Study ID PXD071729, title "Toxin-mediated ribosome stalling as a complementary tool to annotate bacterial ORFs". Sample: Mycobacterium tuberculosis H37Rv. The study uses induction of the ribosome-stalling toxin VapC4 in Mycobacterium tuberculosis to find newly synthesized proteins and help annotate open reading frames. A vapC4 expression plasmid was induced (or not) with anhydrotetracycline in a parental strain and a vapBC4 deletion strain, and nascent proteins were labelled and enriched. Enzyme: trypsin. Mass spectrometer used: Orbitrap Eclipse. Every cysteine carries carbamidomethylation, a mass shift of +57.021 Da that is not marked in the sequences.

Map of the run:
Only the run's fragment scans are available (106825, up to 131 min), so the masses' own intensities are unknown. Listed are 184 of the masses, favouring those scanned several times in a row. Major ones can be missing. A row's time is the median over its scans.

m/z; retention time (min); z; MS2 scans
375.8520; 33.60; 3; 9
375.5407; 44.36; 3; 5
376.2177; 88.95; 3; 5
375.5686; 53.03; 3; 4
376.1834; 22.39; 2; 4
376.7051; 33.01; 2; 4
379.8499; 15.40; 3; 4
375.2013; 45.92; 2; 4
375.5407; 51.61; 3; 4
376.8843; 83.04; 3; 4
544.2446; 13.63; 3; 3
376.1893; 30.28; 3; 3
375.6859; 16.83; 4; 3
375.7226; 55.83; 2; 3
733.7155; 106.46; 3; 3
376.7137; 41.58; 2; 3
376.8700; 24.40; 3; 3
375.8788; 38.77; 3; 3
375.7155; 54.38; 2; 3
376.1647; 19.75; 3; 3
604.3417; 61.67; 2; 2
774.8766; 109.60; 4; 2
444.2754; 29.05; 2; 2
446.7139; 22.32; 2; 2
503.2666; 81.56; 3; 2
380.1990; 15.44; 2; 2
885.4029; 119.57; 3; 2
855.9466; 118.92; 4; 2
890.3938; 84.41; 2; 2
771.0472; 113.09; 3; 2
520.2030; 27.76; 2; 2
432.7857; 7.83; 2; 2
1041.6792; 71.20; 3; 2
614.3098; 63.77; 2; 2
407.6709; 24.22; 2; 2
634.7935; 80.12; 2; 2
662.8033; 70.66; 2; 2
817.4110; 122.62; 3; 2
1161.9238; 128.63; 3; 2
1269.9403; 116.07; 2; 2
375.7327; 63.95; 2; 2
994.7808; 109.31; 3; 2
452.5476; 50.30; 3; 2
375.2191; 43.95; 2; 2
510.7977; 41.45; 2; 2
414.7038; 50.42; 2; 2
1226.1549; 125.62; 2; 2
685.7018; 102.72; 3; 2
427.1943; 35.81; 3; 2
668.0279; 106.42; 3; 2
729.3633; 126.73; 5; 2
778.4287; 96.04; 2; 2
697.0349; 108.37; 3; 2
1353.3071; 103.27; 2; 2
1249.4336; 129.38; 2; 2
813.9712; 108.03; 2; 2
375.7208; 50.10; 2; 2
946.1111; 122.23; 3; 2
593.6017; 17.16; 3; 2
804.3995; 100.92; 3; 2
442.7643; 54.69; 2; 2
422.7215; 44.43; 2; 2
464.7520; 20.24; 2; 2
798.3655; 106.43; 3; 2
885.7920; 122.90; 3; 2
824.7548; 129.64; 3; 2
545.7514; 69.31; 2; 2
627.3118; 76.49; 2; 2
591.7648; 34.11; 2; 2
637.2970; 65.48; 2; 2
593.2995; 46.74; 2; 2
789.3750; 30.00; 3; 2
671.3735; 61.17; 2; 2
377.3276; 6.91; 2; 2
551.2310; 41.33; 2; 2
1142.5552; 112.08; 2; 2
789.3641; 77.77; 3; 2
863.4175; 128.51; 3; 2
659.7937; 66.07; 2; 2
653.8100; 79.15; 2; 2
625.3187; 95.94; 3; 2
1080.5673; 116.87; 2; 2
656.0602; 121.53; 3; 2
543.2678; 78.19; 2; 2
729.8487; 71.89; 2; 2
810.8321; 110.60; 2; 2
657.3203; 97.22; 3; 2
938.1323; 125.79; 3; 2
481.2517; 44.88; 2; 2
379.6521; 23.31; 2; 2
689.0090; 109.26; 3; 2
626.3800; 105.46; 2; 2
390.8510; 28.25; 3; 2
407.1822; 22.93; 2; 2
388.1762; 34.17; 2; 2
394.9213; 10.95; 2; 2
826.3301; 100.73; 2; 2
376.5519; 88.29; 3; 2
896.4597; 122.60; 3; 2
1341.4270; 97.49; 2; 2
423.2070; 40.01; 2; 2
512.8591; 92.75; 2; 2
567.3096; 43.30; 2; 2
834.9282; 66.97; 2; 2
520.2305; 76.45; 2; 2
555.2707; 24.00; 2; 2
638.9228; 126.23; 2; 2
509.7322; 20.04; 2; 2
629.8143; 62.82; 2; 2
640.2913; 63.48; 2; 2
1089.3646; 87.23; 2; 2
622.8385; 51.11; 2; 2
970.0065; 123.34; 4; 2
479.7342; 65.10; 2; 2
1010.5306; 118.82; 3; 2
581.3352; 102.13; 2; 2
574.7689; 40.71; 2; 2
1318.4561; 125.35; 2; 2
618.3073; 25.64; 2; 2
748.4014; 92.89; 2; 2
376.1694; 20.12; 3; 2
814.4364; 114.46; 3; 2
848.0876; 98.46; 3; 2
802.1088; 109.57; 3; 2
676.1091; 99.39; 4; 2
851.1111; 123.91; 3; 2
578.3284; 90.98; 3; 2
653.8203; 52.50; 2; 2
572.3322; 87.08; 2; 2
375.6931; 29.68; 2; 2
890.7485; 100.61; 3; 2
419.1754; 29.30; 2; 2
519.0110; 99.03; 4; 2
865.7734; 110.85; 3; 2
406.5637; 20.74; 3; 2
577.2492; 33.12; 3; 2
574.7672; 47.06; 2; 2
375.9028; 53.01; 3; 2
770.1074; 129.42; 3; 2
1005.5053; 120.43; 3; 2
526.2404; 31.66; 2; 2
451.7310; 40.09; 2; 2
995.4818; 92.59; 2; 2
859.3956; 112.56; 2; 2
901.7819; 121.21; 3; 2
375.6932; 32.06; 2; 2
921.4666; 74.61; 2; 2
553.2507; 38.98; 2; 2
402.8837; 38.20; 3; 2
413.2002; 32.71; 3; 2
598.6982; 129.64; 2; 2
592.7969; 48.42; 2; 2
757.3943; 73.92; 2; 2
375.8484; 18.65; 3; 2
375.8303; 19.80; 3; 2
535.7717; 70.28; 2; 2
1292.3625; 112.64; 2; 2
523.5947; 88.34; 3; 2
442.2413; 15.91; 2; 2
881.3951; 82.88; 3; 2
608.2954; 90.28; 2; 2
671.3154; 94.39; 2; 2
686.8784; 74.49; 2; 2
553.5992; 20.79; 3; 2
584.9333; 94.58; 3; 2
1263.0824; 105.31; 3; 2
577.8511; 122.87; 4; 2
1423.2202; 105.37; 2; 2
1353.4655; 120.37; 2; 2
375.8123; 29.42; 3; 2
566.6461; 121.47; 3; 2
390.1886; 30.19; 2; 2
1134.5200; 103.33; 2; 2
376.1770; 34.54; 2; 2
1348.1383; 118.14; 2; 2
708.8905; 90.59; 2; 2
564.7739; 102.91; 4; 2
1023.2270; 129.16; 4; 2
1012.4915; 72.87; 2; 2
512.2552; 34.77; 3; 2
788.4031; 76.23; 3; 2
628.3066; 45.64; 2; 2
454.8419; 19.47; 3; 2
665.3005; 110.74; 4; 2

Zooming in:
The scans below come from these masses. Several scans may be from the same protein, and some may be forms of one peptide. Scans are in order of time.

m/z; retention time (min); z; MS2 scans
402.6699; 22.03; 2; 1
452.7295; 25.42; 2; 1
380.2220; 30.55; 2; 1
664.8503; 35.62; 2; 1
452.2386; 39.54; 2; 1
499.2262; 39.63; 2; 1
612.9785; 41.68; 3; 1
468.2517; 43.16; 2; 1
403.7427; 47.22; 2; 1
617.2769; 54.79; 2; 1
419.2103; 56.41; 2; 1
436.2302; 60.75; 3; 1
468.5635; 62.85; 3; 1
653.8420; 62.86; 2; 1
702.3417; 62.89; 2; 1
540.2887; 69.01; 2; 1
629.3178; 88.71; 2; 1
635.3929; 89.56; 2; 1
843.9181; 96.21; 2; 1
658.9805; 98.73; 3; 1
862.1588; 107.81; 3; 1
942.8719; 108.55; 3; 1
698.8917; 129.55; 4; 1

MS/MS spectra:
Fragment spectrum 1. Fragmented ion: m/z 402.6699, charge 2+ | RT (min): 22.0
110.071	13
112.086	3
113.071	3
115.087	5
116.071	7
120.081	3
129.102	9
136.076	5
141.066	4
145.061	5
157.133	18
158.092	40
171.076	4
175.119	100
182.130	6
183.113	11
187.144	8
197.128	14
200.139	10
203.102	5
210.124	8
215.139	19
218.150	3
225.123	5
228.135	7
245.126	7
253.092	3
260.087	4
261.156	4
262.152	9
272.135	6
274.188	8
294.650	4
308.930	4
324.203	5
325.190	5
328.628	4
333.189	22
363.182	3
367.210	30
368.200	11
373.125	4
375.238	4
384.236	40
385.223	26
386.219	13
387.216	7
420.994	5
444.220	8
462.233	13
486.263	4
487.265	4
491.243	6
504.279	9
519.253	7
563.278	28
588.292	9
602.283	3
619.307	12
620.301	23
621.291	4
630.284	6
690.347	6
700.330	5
Peak identities: no assignments
Putative IDs: no peptide assigned

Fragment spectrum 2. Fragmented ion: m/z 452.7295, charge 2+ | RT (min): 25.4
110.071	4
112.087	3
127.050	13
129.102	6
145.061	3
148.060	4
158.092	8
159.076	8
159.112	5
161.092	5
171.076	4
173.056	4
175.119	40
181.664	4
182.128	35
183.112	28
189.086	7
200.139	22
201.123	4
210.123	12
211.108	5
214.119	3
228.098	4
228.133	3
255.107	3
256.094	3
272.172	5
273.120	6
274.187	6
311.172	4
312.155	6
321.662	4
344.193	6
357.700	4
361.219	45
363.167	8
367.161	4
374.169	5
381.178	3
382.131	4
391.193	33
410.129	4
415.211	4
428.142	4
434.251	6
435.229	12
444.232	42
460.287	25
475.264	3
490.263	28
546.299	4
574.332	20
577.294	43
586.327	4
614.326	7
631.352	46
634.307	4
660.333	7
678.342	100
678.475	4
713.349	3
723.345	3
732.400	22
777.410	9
Peak identities:
  631.352 y6+
  361.219 y3+
  175.119 y1+
  460.287 y4+
  732.400 y7+
  574.332 y5+
  158.092 y1-NH3+
  614.326 y6-NH3+
  274.187 y2+
  273.120 internal-TGN
  344.193 y3-NH3+
  357.700 y7-H2O++
  415.211 y8-H2O++
  173.056 b2+
  428.142 b5-NH3+
  145.061 a2+
  256.094 b3-H2O+
  112.087 immonium R-NH3
  255.107 internal-TGN-H2O
Putative IDs:
* GDTGNVSVR | 0.99
Probable second peptide in the scan: QVTSVTDR, 2+, precursor 453.24. Ions: b2+ 228.133, y3+ 391.193, y4+ 490.263, y5+ 577.294, y6+ 678.342, y7+ 777.410

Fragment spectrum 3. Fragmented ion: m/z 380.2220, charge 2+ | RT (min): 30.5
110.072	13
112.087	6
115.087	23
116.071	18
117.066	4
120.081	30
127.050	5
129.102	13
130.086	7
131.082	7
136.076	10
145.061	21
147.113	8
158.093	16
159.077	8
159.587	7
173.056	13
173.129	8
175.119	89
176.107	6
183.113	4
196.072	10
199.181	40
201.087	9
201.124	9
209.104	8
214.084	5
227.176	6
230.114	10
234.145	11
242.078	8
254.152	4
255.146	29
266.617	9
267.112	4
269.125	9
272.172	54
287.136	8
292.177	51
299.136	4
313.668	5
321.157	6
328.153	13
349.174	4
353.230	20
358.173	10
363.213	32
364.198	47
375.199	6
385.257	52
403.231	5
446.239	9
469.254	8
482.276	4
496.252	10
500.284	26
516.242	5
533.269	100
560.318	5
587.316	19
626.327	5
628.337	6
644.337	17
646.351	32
Peak identities:
  533.269 y5+
  175.119 y1+
  199.181 a2+
  646.351 y6+
  158.093 y1-NH3+
  230.114 internal-SAA
  358.173 y3-NH3+
  446.239 y4+
  287.136 y2-NH3+
  375.199 y3+
  227.176 b2+
  628.337 y6-H2O+
  112.087 immonium R-NH3
  516.242 y5-NH3+
Putative IDs:
* ILSAAER | 0.99

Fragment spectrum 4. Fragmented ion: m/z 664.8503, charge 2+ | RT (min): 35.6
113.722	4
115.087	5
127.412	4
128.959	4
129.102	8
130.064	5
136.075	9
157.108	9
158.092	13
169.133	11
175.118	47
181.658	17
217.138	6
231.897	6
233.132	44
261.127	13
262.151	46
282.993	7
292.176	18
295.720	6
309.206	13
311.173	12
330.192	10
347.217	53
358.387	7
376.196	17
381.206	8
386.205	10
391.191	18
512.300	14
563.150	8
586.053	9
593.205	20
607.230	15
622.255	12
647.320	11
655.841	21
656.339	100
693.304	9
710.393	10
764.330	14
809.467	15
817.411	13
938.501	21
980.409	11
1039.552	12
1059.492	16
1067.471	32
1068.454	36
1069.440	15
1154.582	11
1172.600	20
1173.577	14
Peak identities:
  656.339 p-NH3++
  175.118 y1+
  262.151 y2+
  655.841 p-H2O++
  938.501 b10+
  1172.600 y12+
  391.191 y3+
  1059.492 y11+
  809.467 b9+
  512.300 b6+
  158.092 y1-NH3+
  817.411 y7+
  309.206 b3-H2O+
  1154.582 b12+
  710.393 b8+
  157.108 y1-H2O+
Putative IDs:
* RLGGGAPTVEESR | 0.99

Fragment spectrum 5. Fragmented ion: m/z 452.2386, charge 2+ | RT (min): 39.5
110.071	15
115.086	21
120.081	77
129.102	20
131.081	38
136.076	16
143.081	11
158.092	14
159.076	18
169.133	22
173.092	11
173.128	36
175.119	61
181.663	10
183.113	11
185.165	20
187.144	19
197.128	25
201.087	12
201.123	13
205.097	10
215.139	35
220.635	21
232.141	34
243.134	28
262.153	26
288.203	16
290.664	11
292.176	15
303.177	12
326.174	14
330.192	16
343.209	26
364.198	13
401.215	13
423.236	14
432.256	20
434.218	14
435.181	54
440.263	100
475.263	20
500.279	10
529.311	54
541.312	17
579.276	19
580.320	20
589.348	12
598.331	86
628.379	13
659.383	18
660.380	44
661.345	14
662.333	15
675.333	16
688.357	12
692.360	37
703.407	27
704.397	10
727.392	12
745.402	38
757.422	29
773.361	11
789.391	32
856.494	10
Peak identities:
  440.263 y4+
  598.331 y6+
  120.081 immonium F
  175.119 y1+
  745.402 y7+
  131.081 a2+
  343.209 y3+
  262.153 y5-H2O++
  220.635 y4++
  580.320 y6-H2O+
  159.076 b2+
  541.312 y5+
  423.236 y4-NH3+
  158.092 y1-NH3+
  364.198 y7-H2O++
  727.392 y7-H2O+
  290.664 y6-H2O++
Putative IDs:
* SAFGTPPAR | 0.99

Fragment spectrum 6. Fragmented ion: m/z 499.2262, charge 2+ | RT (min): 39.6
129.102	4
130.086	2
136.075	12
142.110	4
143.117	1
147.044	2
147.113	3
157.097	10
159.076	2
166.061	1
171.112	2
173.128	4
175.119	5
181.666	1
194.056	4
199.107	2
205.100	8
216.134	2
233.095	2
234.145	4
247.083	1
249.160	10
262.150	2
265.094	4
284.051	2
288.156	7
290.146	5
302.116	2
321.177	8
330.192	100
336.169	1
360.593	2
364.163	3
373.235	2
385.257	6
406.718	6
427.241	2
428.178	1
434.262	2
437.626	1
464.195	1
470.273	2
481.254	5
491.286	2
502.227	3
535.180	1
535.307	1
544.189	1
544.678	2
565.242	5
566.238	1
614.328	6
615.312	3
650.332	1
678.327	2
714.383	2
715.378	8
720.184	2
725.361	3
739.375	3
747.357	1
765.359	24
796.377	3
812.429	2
Peak identities:
  765.359 y6+
  205.100 a2+
  565.242 y4+
  175.119 y1+
  678.327 y5+
  233.095 b2+
  302.116 b3-H2O+
  747.357 y6-H2O+
  464.195 y3+
Putative IDs:
* TMSITCER | 0.99
Probable second peptide in the scan: DAPTGGDPLR, 2+, precursor 499.75. Ions: y3+ 385.257, y6+ 614.328, y7+ 715.378, y8+ 812.429

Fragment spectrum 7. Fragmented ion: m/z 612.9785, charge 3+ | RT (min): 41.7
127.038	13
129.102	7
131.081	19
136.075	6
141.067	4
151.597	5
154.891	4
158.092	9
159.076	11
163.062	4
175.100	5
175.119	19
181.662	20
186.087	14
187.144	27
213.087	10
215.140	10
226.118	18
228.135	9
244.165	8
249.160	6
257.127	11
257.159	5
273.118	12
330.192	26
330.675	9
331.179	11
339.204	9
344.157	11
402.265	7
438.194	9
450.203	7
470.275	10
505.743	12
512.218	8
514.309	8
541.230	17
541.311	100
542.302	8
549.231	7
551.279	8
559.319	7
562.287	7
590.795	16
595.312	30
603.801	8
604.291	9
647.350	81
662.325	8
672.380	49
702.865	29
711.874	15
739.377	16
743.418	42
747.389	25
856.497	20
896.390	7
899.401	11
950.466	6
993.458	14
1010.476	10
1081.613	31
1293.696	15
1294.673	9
Peak identities:
  541.311 y11++
  647.350 y13++
  672.380 y7+
  743.418 y8+
  1081.613 y11+
  702.865 y14-H2O++
  747.389 y15++
  856.497 y9+
  131.081 a2+
  226.118 internal-PQ
  711.874 y14++
  1293.696 y13+
  186.087 internal-AN
  273.118 b3+
  344.157 b4+
  159.076 b2+
  213.087 internal-PD
  158.092 internal-AN-CO
  339.204 internal-PQL
  514.309 y5+
  551.279 internal-PDPQL
  244.165 y2+
  129.102 y1-H2O+
  141.067 b2-H2O+
Putative IDs:
* SANAAEPDPQLAGTGGRPK | 0.99

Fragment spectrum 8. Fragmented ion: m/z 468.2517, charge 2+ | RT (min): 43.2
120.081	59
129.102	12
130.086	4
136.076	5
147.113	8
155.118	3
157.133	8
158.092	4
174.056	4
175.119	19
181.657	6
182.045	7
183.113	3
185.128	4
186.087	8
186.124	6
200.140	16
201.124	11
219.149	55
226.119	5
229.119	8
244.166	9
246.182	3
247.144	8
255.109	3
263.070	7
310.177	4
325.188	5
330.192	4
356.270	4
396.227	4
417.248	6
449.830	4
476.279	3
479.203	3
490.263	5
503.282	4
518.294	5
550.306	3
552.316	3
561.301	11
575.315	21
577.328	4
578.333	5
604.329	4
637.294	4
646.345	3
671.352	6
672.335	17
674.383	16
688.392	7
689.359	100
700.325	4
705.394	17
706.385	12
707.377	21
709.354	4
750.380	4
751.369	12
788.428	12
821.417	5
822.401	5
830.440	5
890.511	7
Peak identities:
  689.359 y6+
  120.081 immonium F
  219.149 a2+
  575.315 y5+
  175.119 y1+
  672.335 y6-NH3+
  788.428 y7+
  247.144 b2+
  417.248 y3+
  671.352 y6-H2O+
  518.294 y4+
  158.092 y1-NH3+
Putative IDs:
* FVNGTLER | 0.99
Probable second peptide in the scan: DM(+15.99)LAEVSR, 2+, precursor 468.73. Ions: b2+ 263.070, y4+ 490.263, y5+ 561.301, y6+ 674.383, y7+ 821.417

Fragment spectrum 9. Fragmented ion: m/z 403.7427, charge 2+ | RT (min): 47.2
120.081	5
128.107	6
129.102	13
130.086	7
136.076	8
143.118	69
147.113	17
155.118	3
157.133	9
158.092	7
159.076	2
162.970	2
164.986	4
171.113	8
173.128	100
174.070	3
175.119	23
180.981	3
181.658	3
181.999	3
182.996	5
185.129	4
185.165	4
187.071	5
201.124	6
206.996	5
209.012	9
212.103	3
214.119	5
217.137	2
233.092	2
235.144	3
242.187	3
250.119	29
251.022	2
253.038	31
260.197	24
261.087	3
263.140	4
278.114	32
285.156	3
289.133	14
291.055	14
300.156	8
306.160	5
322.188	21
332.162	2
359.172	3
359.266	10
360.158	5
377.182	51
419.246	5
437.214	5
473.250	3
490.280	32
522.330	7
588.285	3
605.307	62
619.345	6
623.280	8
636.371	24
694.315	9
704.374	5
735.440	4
Peak identities:
  143.118 a2+
  377.182 internal-VNY
  636.371 y5+
  260.197 y2+
  147.113 y1+
  129.102 y1-H2O+
  359.266 y3+
  171.113 b2+
  136.076 immonium Y
  130.086 y1-NH3+
  522.330 y4+
  619.345 y5-NH3+
  735.440 y6+
  242.187 y2-H2O+
  285.156 b3+
Putative IDs:
* AVNYVIK | 0.99
Probable second peptide in the scan: TVDALMR, 2+, precursor 403.22. Ions: y1+ 175.119, b2+ 201.124, y2+ 306.160, y3+ 419.246, y4+ 490.280, y5+ 605.307, y6+ 704.374

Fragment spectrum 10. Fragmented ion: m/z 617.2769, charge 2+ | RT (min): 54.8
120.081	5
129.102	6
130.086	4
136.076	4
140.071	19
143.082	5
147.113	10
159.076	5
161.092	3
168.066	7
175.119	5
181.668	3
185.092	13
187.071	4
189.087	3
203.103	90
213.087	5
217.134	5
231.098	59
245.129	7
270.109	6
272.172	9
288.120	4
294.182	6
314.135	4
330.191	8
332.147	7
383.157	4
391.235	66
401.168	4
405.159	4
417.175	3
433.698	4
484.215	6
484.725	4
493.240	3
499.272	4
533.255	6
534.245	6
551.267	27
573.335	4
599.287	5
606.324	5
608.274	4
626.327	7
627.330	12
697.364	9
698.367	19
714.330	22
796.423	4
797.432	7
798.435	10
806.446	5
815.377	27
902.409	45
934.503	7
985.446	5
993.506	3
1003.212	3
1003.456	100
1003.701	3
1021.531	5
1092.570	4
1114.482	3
Peak identities:
  1003.456 y8+
  203.103 a2+
  391.235 y3+
  231.098 b2+
  902.409 y7+
  815.377 y6+
  551.267 y4+
  714.330 y5+
  147.113 y1+
  332.147 b3+
  245.129 internal-PF
  534.245 y4-NH3+
  294.182 y2+
  533.255 y4-H2O+
  129.102 y1-H2O+
  213.087 b2-H2O+
  217.134 internal-PF-CO
  985.446 y8-H2O+
  120.081 immonium F
  136.076 immonium Y
  314.135 b3-H2O+
  608.274 p-H2O++
  130.086 y1-NH3+
  401.168 b4-H2O+
  405.159 internal-CPF
  189.087 internal-TS
  161.092 internal-TS-CO
  1114.482 y9-H2O+
Putative IDs:
* TETSTYCPFK | 0.99
Probable second peptide in the scan: AAASGATVLCVSK, 2+, precursor 617.83. Ions: b2+ 143.082, y7+ 806.446, y9+ 934.503, y10+ 1021.531, y11+ 1092.570

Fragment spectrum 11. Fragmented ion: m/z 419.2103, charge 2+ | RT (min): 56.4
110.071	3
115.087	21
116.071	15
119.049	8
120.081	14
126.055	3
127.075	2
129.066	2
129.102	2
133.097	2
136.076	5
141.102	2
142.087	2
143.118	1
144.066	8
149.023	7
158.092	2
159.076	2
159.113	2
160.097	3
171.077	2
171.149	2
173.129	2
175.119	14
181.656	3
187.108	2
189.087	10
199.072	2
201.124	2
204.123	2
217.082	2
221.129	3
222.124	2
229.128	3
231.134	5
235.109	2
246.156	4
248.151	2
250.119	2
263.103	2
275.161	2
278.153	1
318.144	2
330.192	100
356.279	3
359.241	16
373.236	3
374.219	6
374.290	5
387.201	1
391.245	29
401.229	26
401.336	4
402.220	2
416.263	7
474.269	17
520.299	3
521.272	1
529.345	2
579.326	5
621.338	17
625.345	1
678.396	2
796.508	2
Peak identities:
  621.338 y5+
  474.269 y4+
  359.241 y3+
  120.081 immonium F
  175.119 y1+
  189.087 a2+
  246.156 y2+
  229.128 y2-NH3+
  158.092 y1-NH3+
  217.082 b2+
  199.072 b2-H2O+
Putative IDs:
* DTFDLAR | 0.90

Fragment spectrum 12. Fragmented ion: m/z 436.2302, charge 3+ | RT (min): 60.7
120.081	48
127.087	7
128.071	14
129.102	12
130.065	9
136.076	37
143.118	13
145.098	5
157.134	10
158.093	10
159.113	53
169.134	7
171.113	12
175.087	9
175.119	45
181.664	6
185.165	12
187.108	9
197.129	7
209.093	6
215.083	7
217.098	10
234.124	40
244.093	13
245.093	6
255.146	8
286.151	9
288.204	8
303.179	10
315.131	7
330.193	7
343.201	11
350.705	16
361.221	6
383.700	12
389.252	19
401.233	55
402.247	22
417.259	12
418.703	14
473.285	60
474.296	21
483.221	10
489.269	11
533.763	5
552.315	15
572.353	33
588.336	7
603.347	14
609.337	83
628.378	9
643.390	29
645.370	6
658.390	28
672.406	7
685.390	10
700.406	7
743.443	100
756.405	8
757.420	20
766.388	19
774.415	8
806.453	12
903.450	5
Peak identities:
  473.285 y4+
  159.113 a2+
  175.119 y1+
  136.076 immonium Y
  572.353 y5+
  643.390 y6+
  402.247 y3+
  244.093 internal-GAD
  806.453 y7+
  303.179 y2+
  158.093 y1-NH3+
  483.221 b6-H2O+
  187.108 b2+
  286.151 y2-NH3+
  315.131 internal-GADA
Putative IDs:
* SVGADAYAVAVQR | 0.99
Probable second peptide in the scan: LGPELSVR, 2+, precursor 435.76. Ions: b2+ 171.113, y3+ 361.221, y5+ 603.347, y6+ 700.406, y7+ 757.420

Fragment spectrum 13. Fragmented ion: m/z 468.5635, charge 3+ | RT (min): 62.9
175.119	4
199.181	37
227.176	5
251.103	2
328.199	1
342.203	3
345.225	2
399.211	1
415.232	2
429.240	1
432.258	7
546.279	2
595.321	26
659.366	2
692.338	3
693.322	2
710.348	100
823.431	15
Peak identities:
  175.119 y1+
  546.279 y4+
  659.366 y5+
  429.240 y7++
  399.211 y3+
Putative IDs:
* CTVADPTLFSHR | 0.90
Probable second peptide in the scan: LIDYSGLR, 2+, precursor 468.76. Ions: b2+ 227.176, b3+ 342.203, y3+ 345.225, y4+ 432.258, y5+ 595.321, y6+ 710.348, y7+ 823.431

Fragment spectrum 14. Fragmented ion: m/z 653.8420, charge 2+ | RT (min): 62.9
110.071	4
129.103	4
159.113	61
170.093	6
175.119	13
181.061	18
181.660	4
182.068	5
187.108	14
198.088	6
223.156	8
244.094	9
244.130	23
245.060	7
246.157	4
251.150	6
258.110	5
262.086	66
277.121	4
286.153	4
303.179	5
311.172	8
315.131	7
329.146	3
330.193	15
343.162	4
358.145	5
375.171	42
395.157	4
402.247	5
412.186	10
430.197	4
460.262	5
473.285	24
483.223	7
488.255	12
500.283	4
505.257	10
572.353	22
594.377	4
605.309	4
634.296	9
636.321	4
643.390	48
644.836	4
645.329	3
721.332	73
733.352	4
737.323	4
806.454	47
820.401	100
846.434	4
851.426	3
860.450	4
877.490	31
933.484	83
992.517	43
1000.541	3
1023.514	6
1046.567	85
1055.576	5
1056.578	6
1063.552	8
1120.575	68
Same neutral mass as scan 12, in a different charge state, but 2 min later. Shared peaks include scan 12's b2+, y1+, y2+, y3+, y4+, y5+, y6+ and y7+.
Peak identities:
  1120.575 y11+
  159.113 a2+
  643.390 y6+
  806.454 y7+
  992.517 y9+
  877.490 y8+
  473.285 y4+
  244.130 b3+
  572.353 y5+
  187.108 b2+
  175.119 y1+
  488.255 y9-NH3++
  412.186 b5-H2O+
  244.094 internal-GAD
  1063.552 y10+
  315.131 internal-GADA
  483.223 b6-H2O+
  402.247 y3+
  303.179 y2+
  258.110 internal-ADA
  430.197 b5+
  286.153 y2-NH3+
  343.162 internal-VGAD
  644.836 p-H2O++
  645.329 p-NH3++
Putative IDs:
* SVGADAYAVAVQR | 0.99
Probable second peptide in the scan: NM(+15.99)LLVSECVAR, 2+, precursor 654.33. Ions: y2+ 246.157, b2+ 262.086, b3+ 375.171, y4+ 505.257, y5+ 634.296, y6+ 721.332, y7+ 820.401, y8+ 933.484, y9+ 1046.567

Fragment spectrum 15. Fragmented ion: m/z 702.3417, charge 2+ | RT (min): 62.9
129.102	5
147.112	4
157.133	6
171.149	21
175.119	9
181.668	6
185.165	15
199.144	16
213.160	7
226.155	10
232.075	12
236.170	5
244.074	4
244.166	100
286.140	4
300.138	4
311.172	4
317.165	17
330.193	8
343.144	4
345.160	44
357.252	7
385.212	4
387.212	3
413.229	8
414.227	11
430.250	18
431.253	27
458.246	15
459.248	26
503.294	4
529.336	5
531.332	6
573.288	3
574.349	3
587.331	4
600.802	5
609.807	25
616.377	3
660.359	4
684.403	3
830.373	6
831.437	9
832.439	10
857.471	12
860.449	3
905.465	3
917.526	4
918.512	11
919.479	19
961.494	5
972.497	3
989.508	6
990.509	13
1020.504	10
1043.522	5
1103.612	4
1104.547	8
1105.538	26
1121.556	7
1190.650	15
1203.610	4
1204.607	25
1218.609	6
Peak identities:
  857.471 y7+
  175.119 y1+
  1043.522 y9+
  343.144 b3-H2O+
  244.074 b2-H2O+
  972.497 y8+
Putative IDs:
* CTVADPTLFSHR | 0.90

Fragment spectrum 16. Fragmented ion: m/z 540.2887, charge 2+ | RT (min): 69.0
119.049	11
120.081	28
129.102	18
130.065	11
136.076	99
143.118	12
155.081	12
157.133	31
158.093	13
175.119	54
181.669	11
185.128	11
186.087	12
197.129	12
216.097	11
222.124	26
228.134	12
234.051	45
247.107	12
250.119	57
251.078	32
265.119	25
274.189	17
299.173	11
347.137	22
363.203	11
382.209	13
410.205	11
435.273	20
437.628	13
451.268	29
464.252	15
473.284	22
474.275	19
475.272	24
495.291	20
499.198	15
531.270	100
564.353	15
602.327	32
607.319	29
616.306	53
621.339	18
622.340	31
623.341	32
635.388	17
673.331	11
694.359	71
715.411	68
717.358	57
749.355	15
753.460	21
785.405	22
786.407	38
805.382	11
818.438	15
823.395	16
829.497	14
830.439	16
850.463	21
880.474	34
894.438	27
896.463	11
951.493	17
Peak identities:
  136.076 immonium Y
  175.119 y1+
  880.474 y7+
  451.268 y3+
  635.388 y5+
  564.353 y4+
  499.198 b5-NH3+
  158.093 y1-NH3+
Putative IDs:
* QAMNAILYR | 0.99

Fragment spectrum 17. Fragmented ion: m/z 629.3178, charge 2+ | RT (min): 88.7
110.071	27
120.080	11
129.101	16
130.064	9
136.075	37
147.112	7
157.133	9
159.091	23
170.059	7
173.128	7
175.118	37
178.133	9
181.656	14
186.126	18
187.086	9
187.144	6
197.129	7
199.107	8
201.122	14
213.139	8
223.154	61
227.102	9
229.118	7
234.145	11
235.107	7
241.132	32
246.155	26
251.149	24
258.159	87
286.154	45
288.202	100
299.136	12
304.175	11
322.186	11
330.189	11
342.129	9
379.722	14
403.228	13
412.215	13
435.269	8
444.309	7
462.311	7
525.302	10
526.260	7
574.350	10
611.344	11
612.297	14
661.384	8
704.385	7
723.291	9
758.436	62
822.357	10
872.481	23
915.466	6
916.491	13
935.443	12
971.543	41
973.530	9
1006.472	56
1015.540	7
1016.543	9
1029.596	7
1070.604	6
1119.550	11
Peak identities: no assignments
Putative IDs: unknown
Seems to contain ions of: HIAIVACMDAR, 2+, precursor 628.82. Ions: y1+ 175.118, y2+ 246.155, b2+ 251.149, b3+ 322.186, b4+ 435.269, y6+ 723.291, y7+ 822.357, y8+ 935.443

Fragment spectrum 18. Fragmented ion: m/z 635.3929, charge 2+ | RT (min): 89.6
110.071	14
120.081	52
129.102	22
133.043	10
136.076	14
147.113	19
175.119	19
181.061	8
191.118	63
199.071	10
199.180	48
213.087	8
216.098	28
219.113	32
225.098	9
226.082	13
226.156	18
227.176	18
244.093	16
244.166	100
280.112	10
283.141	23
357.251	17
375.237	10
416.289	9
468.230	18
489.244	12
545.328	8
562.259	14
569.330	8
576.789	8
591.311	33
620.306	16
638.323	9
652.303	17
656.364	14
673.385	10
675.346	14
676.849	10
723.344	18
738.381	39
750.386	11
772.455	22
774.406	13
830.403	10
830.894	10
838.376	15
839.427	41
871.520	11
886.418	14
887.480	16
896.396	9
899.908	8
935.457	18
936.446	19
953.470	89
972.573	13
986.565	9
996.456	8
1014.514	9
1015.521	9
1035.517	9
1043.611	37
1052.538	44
Peak identities:
  199.180 a2+
  1043.611 y10+
  772.455 y7+
  129.102 y1-H2O+
  147.113 y1+
  227.176 b2+
  656.364 y6-NH3+
  972.573 y9+
  871.520 y8+
  673.385 y6+
  416.289 y4+
  545.328 y5+
Putative IDs:
* LIATVVQEGVLK | 0.99
Probable second peptide in the scan: AFVNTFSESLR, 2+, precursor 635.83. Ions: y1+ 175.119, b2+ 219.113, y3+ 375.237, y5+ 591.311, y6+ 738.381, y7+ 839.427, y8+ 953.470, y9+ 1052.538

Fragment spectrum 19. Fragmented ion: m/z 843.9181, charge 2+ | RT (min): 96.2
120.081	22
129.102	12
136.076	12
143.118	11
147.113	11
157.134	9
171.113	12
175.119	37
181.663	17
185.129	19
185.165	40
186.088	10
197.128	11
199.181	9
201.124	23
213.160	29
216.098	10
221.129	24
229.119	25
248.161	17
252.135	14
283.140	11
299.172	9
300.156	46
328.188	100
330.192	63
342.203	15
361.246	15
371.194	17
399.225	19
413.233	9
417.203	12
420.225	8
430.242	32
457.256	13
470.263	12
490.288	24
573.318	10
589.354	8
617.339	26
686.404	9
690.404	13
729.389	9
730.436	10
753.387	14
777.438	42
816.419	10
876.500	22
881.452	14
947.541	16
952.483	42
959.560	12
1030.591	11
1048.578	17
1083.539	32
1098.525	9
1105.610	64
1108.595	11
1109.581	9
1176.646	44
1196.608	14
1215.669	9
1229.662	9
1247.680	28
Peak identities:
  952.483 y9+
  175.119 y1+
  1083.539 y10+
  221.129 a2+
  120.081 immonium F
  881.452 y8+
  753.387 y7+
  1196.608 y11+
  420.225 y4+
Putative IDs:
* TFGGQLMAQSFVASSR | 0.90
Probable second peptide in the scan: VLDLAAGTAVSTVELTK, 2+, precursor 844.48. Ions: y1+ 147.113, b2+ 213.160, y2+ 248.161, b3+ 328.188, y3+ 361.246, y4+ 490.288, y5+ 589.354, y6+ 690.404, y7+ 777.438, y8+ 876.500, y9+ 947.541, y11+ 1105.610, y12+ 1176.646, y13+ 1247.680

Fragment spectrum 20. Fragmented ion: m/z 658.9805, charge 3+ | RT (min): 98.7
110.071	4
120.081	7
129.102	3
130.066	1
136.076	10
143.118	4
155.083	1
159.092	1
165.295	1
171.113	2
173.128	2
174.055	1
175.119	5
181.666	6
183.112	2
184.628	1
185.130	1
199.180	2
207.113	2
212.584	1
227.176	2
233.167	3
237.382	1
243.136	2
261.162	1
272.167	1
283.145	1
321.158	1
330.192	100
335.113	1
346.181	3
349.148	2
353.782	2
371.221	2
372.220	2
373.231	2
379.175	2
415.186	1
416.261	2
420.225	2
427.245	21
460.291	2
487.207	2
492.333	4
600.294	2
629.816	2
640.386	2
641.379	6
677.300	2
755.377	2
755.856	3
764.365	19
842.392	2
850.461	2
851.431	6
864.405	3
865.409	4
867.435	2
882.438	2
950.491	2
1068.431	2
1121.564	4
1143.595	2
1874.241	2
Peak identities:
  764.365 y14++
  136.076 immonium Y
  120.081 immonium F
  851.431 y7+
  175.119 y1+
  865.409 b17++
  1121.564 y10+
  110.071 immonium H
  755.856 y14-NH3++
  629.816 y11++
  460.291 y4+
  349.148 b4+
  950.491 y8+
  321.158 a4+
Putative IDs:
* AGYGVPGDHGNVFEDLTAR | 0.99

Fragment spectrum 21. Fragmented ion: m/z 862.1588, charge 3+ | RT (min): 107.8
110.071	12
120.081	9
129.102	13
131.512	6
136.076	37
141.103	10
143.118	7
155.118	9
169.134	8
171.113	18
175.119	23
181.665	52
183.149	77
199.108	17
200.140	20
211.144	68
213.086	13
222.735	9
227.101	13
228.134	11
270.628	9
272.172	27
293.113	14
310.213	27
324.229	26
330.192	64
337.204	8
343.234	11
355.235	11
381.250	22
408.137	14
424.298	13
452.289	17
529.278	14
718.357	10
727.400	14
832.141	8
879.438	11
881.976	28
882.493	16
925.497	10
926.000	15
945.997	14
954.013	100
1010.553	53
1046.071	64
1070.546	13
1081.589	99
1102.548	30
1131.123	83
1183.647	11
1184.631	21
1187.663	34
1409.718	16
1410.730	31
Peak identities:
  954.013 y18++
  1081.589 y21++
  1131.123 y22++
  183.149 a2+
  211.144 b2+
  1046.071 y20++
  1010.553 y19++
  1187.663 y23++
  1410.730 y13+
  881.976 y16++
  310.213 internal-PIV
  324.229 b3+
  175.119 y1+
  381.250 internal-PIVA
  1184.631 y11+
  200.140 internal-LN-CO
  171.113 internal-VA
  452.289 internal-PIVAA
  199.108 internal-PE-CO
  926.000 y17++ isotope
  227.101 internal-PE
  228.134 internal-LN
  355.235 internal-IVAA
  925.497 y17++
  143.118 internal-VA-CO
Putative IDs:
* IPIVAAIGSPVRPEGNAEQLNAVLR | 0.90

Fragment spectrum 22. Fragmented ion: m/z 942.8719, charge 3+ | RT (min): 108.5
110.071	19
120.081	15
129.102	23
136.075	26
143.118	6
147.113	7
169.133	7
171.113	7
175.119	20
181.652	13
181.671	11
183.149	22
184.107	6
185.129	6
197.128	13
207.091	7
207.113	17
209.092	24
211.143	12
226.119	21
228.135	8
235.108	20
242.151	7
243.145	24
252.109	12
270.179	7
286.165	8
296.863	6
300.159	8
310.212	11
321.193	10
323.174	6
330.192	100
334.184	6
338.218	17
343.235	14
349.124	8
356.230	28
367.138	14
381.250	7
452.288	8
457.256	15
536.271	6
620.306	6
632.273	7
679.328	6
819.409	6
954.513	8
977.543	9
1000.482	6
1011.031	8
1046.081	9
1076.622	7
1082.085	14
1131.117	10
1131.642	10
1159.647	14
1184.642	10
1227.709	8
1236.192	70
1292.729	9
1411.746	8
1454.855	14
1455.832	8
Against scan 21, the neutral mass is about 242.14 Da heavier. The peaks in common include scan 21's y1+, y11+, y20++ and y22++.
Peak identities:
  1236.192 y24++
  356.230 b3+
  243.145 b2+
  226.119 b2-NH3+
  175.119 y1+
  338.218 b3-H2O+
  310.212 internal-PIV
  1131.117 y22++
  1184.642 y11+
  1046.081 y20++
  1292.729 y25++
  452.288 b9-NH3++
  381.250 internal-PIVA
  242.151 internal-VAA
Putative IDs:
* NKIPIVAAIGSPVRPEGNAEQLNAVLR | 0.60
* anything else | 0.40

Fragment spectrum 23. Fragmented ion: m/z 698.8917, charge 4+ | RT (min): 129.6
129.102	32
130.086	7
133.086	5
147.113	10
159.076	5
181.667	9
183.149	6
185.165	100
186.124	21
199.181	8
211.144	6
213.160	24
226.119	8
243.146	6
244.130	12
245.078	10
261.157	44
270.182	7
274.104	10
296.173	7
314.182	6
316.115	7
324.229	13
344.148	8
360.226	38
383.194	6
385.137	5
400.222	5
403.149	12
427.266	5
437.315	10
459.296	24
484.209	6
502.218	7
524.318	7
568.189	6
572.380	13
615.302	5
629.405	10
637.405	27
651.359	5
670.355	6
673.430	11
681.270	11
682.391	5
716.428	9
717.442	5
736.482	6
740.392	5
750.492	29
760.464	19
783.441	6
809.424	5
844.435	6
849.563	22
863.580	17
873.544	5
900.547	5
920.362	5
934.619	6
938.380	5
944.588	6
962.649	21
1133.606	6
Peak identities: no assignments
Putative IDs: none found

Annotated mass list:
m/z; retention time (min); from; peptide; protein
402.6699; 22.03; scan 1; unlabelled; -
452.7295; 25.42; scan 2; GDTGNVSVR; Rv2149c
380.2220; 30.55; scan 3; ILSAAER; glnH
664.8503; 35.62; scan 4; RLGGGAPTVEESR; Possible acyltransferase (O07809)
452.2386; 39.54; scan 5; SAFGTPPAR; Possible membrane protein (O50464)
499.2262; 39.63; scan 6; TMSITCER; glnH
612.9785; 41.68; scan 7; SANAAEPDPQLAGTGGRPK; Possible membrane protein (O50464)
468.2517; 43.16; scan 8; FVNGTLER; glnH
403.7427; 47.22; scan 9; AVNYVIK; Possible acyltransferase (O07809)
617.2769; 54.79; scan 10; TETSTYCPFK; Conserved protein (P96817)
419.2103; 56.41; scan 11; DTFDLAR; Rv0518
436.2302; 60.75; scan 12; SVGADAYAVAVQR; Possible acyltransferase (O07809)
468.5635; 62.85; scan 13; CTVADPTLFSHR; Rv2149c
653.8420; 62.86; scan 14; SVGADAYAVAVQR; Possible acyltransferase (O07809)
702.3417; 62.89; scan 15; CTVADPTLFSHR; Rv2149c
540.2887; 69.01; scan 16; QAMNAILYR; Possible acyltransferase (O07809)
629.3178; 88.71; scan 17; unlabelled; -
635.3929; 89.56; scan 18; LIATVVQEGVLK; tesB1
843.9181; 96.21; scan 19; TFGGQLMAQSFVASSR; tesB1
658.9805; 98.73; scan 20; AGYGVPGDHGNVFEDLTAR; Rv0518
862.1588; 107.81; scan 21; IPIVAAIGSPVRPEGNAEQLNAVLR; Possible acyltransferase (O07809)
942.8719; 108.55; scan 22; NKIPIVAAIGSPVRPEGNAEQLNAVLR (uncertain); Possible acyltransferase (O07809), if the peptide is right
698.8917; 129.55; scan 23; unlabelled; -

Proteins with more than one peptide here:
- Scans 2, 13 and 15: 2 peptides of Purine nucleoside phosphorylase Rv2149c (Rv2149c, P9WKD5). These scans cover residues 11-19 and 224-235 of its 250 residues.
- Scans 3, 6 and 8: 3 peptides of Probable glutamine-binding lipoprotein GlnH (GLNBP) (glnH, P96257). These scans cover residues 141-147, 162-169 and 290-297 of its 328 residues.
- Scans 4, 9, 12, 14, 16 and 21: 5 peptides of Possible acyltransferase (Rv3814c, O07809). These scans cover residues 77-83, 93-105, 169-202 and 219-231 of its 261 residues. Scan 22 may belong here too.
- Scans 5 and 7: 2 peptides of Possible membrane protein (Rv1249c, O50464). These scans cover residues 16-34 and 239-247 of its 262 residues.
- Scans 11 and 20: 2 peptides of GDSL lipase Rv0518 (Rv0518, O33363). These scans cover residues 86-104 and 138-144 of its 231 residues.
- Scans 18 and 19: 2 peptides of Probable acyl-CoA thioesterase II TesB1 (tesB1, O06135). These scans cover residues 39-54 and 276-287 of its 300 residues.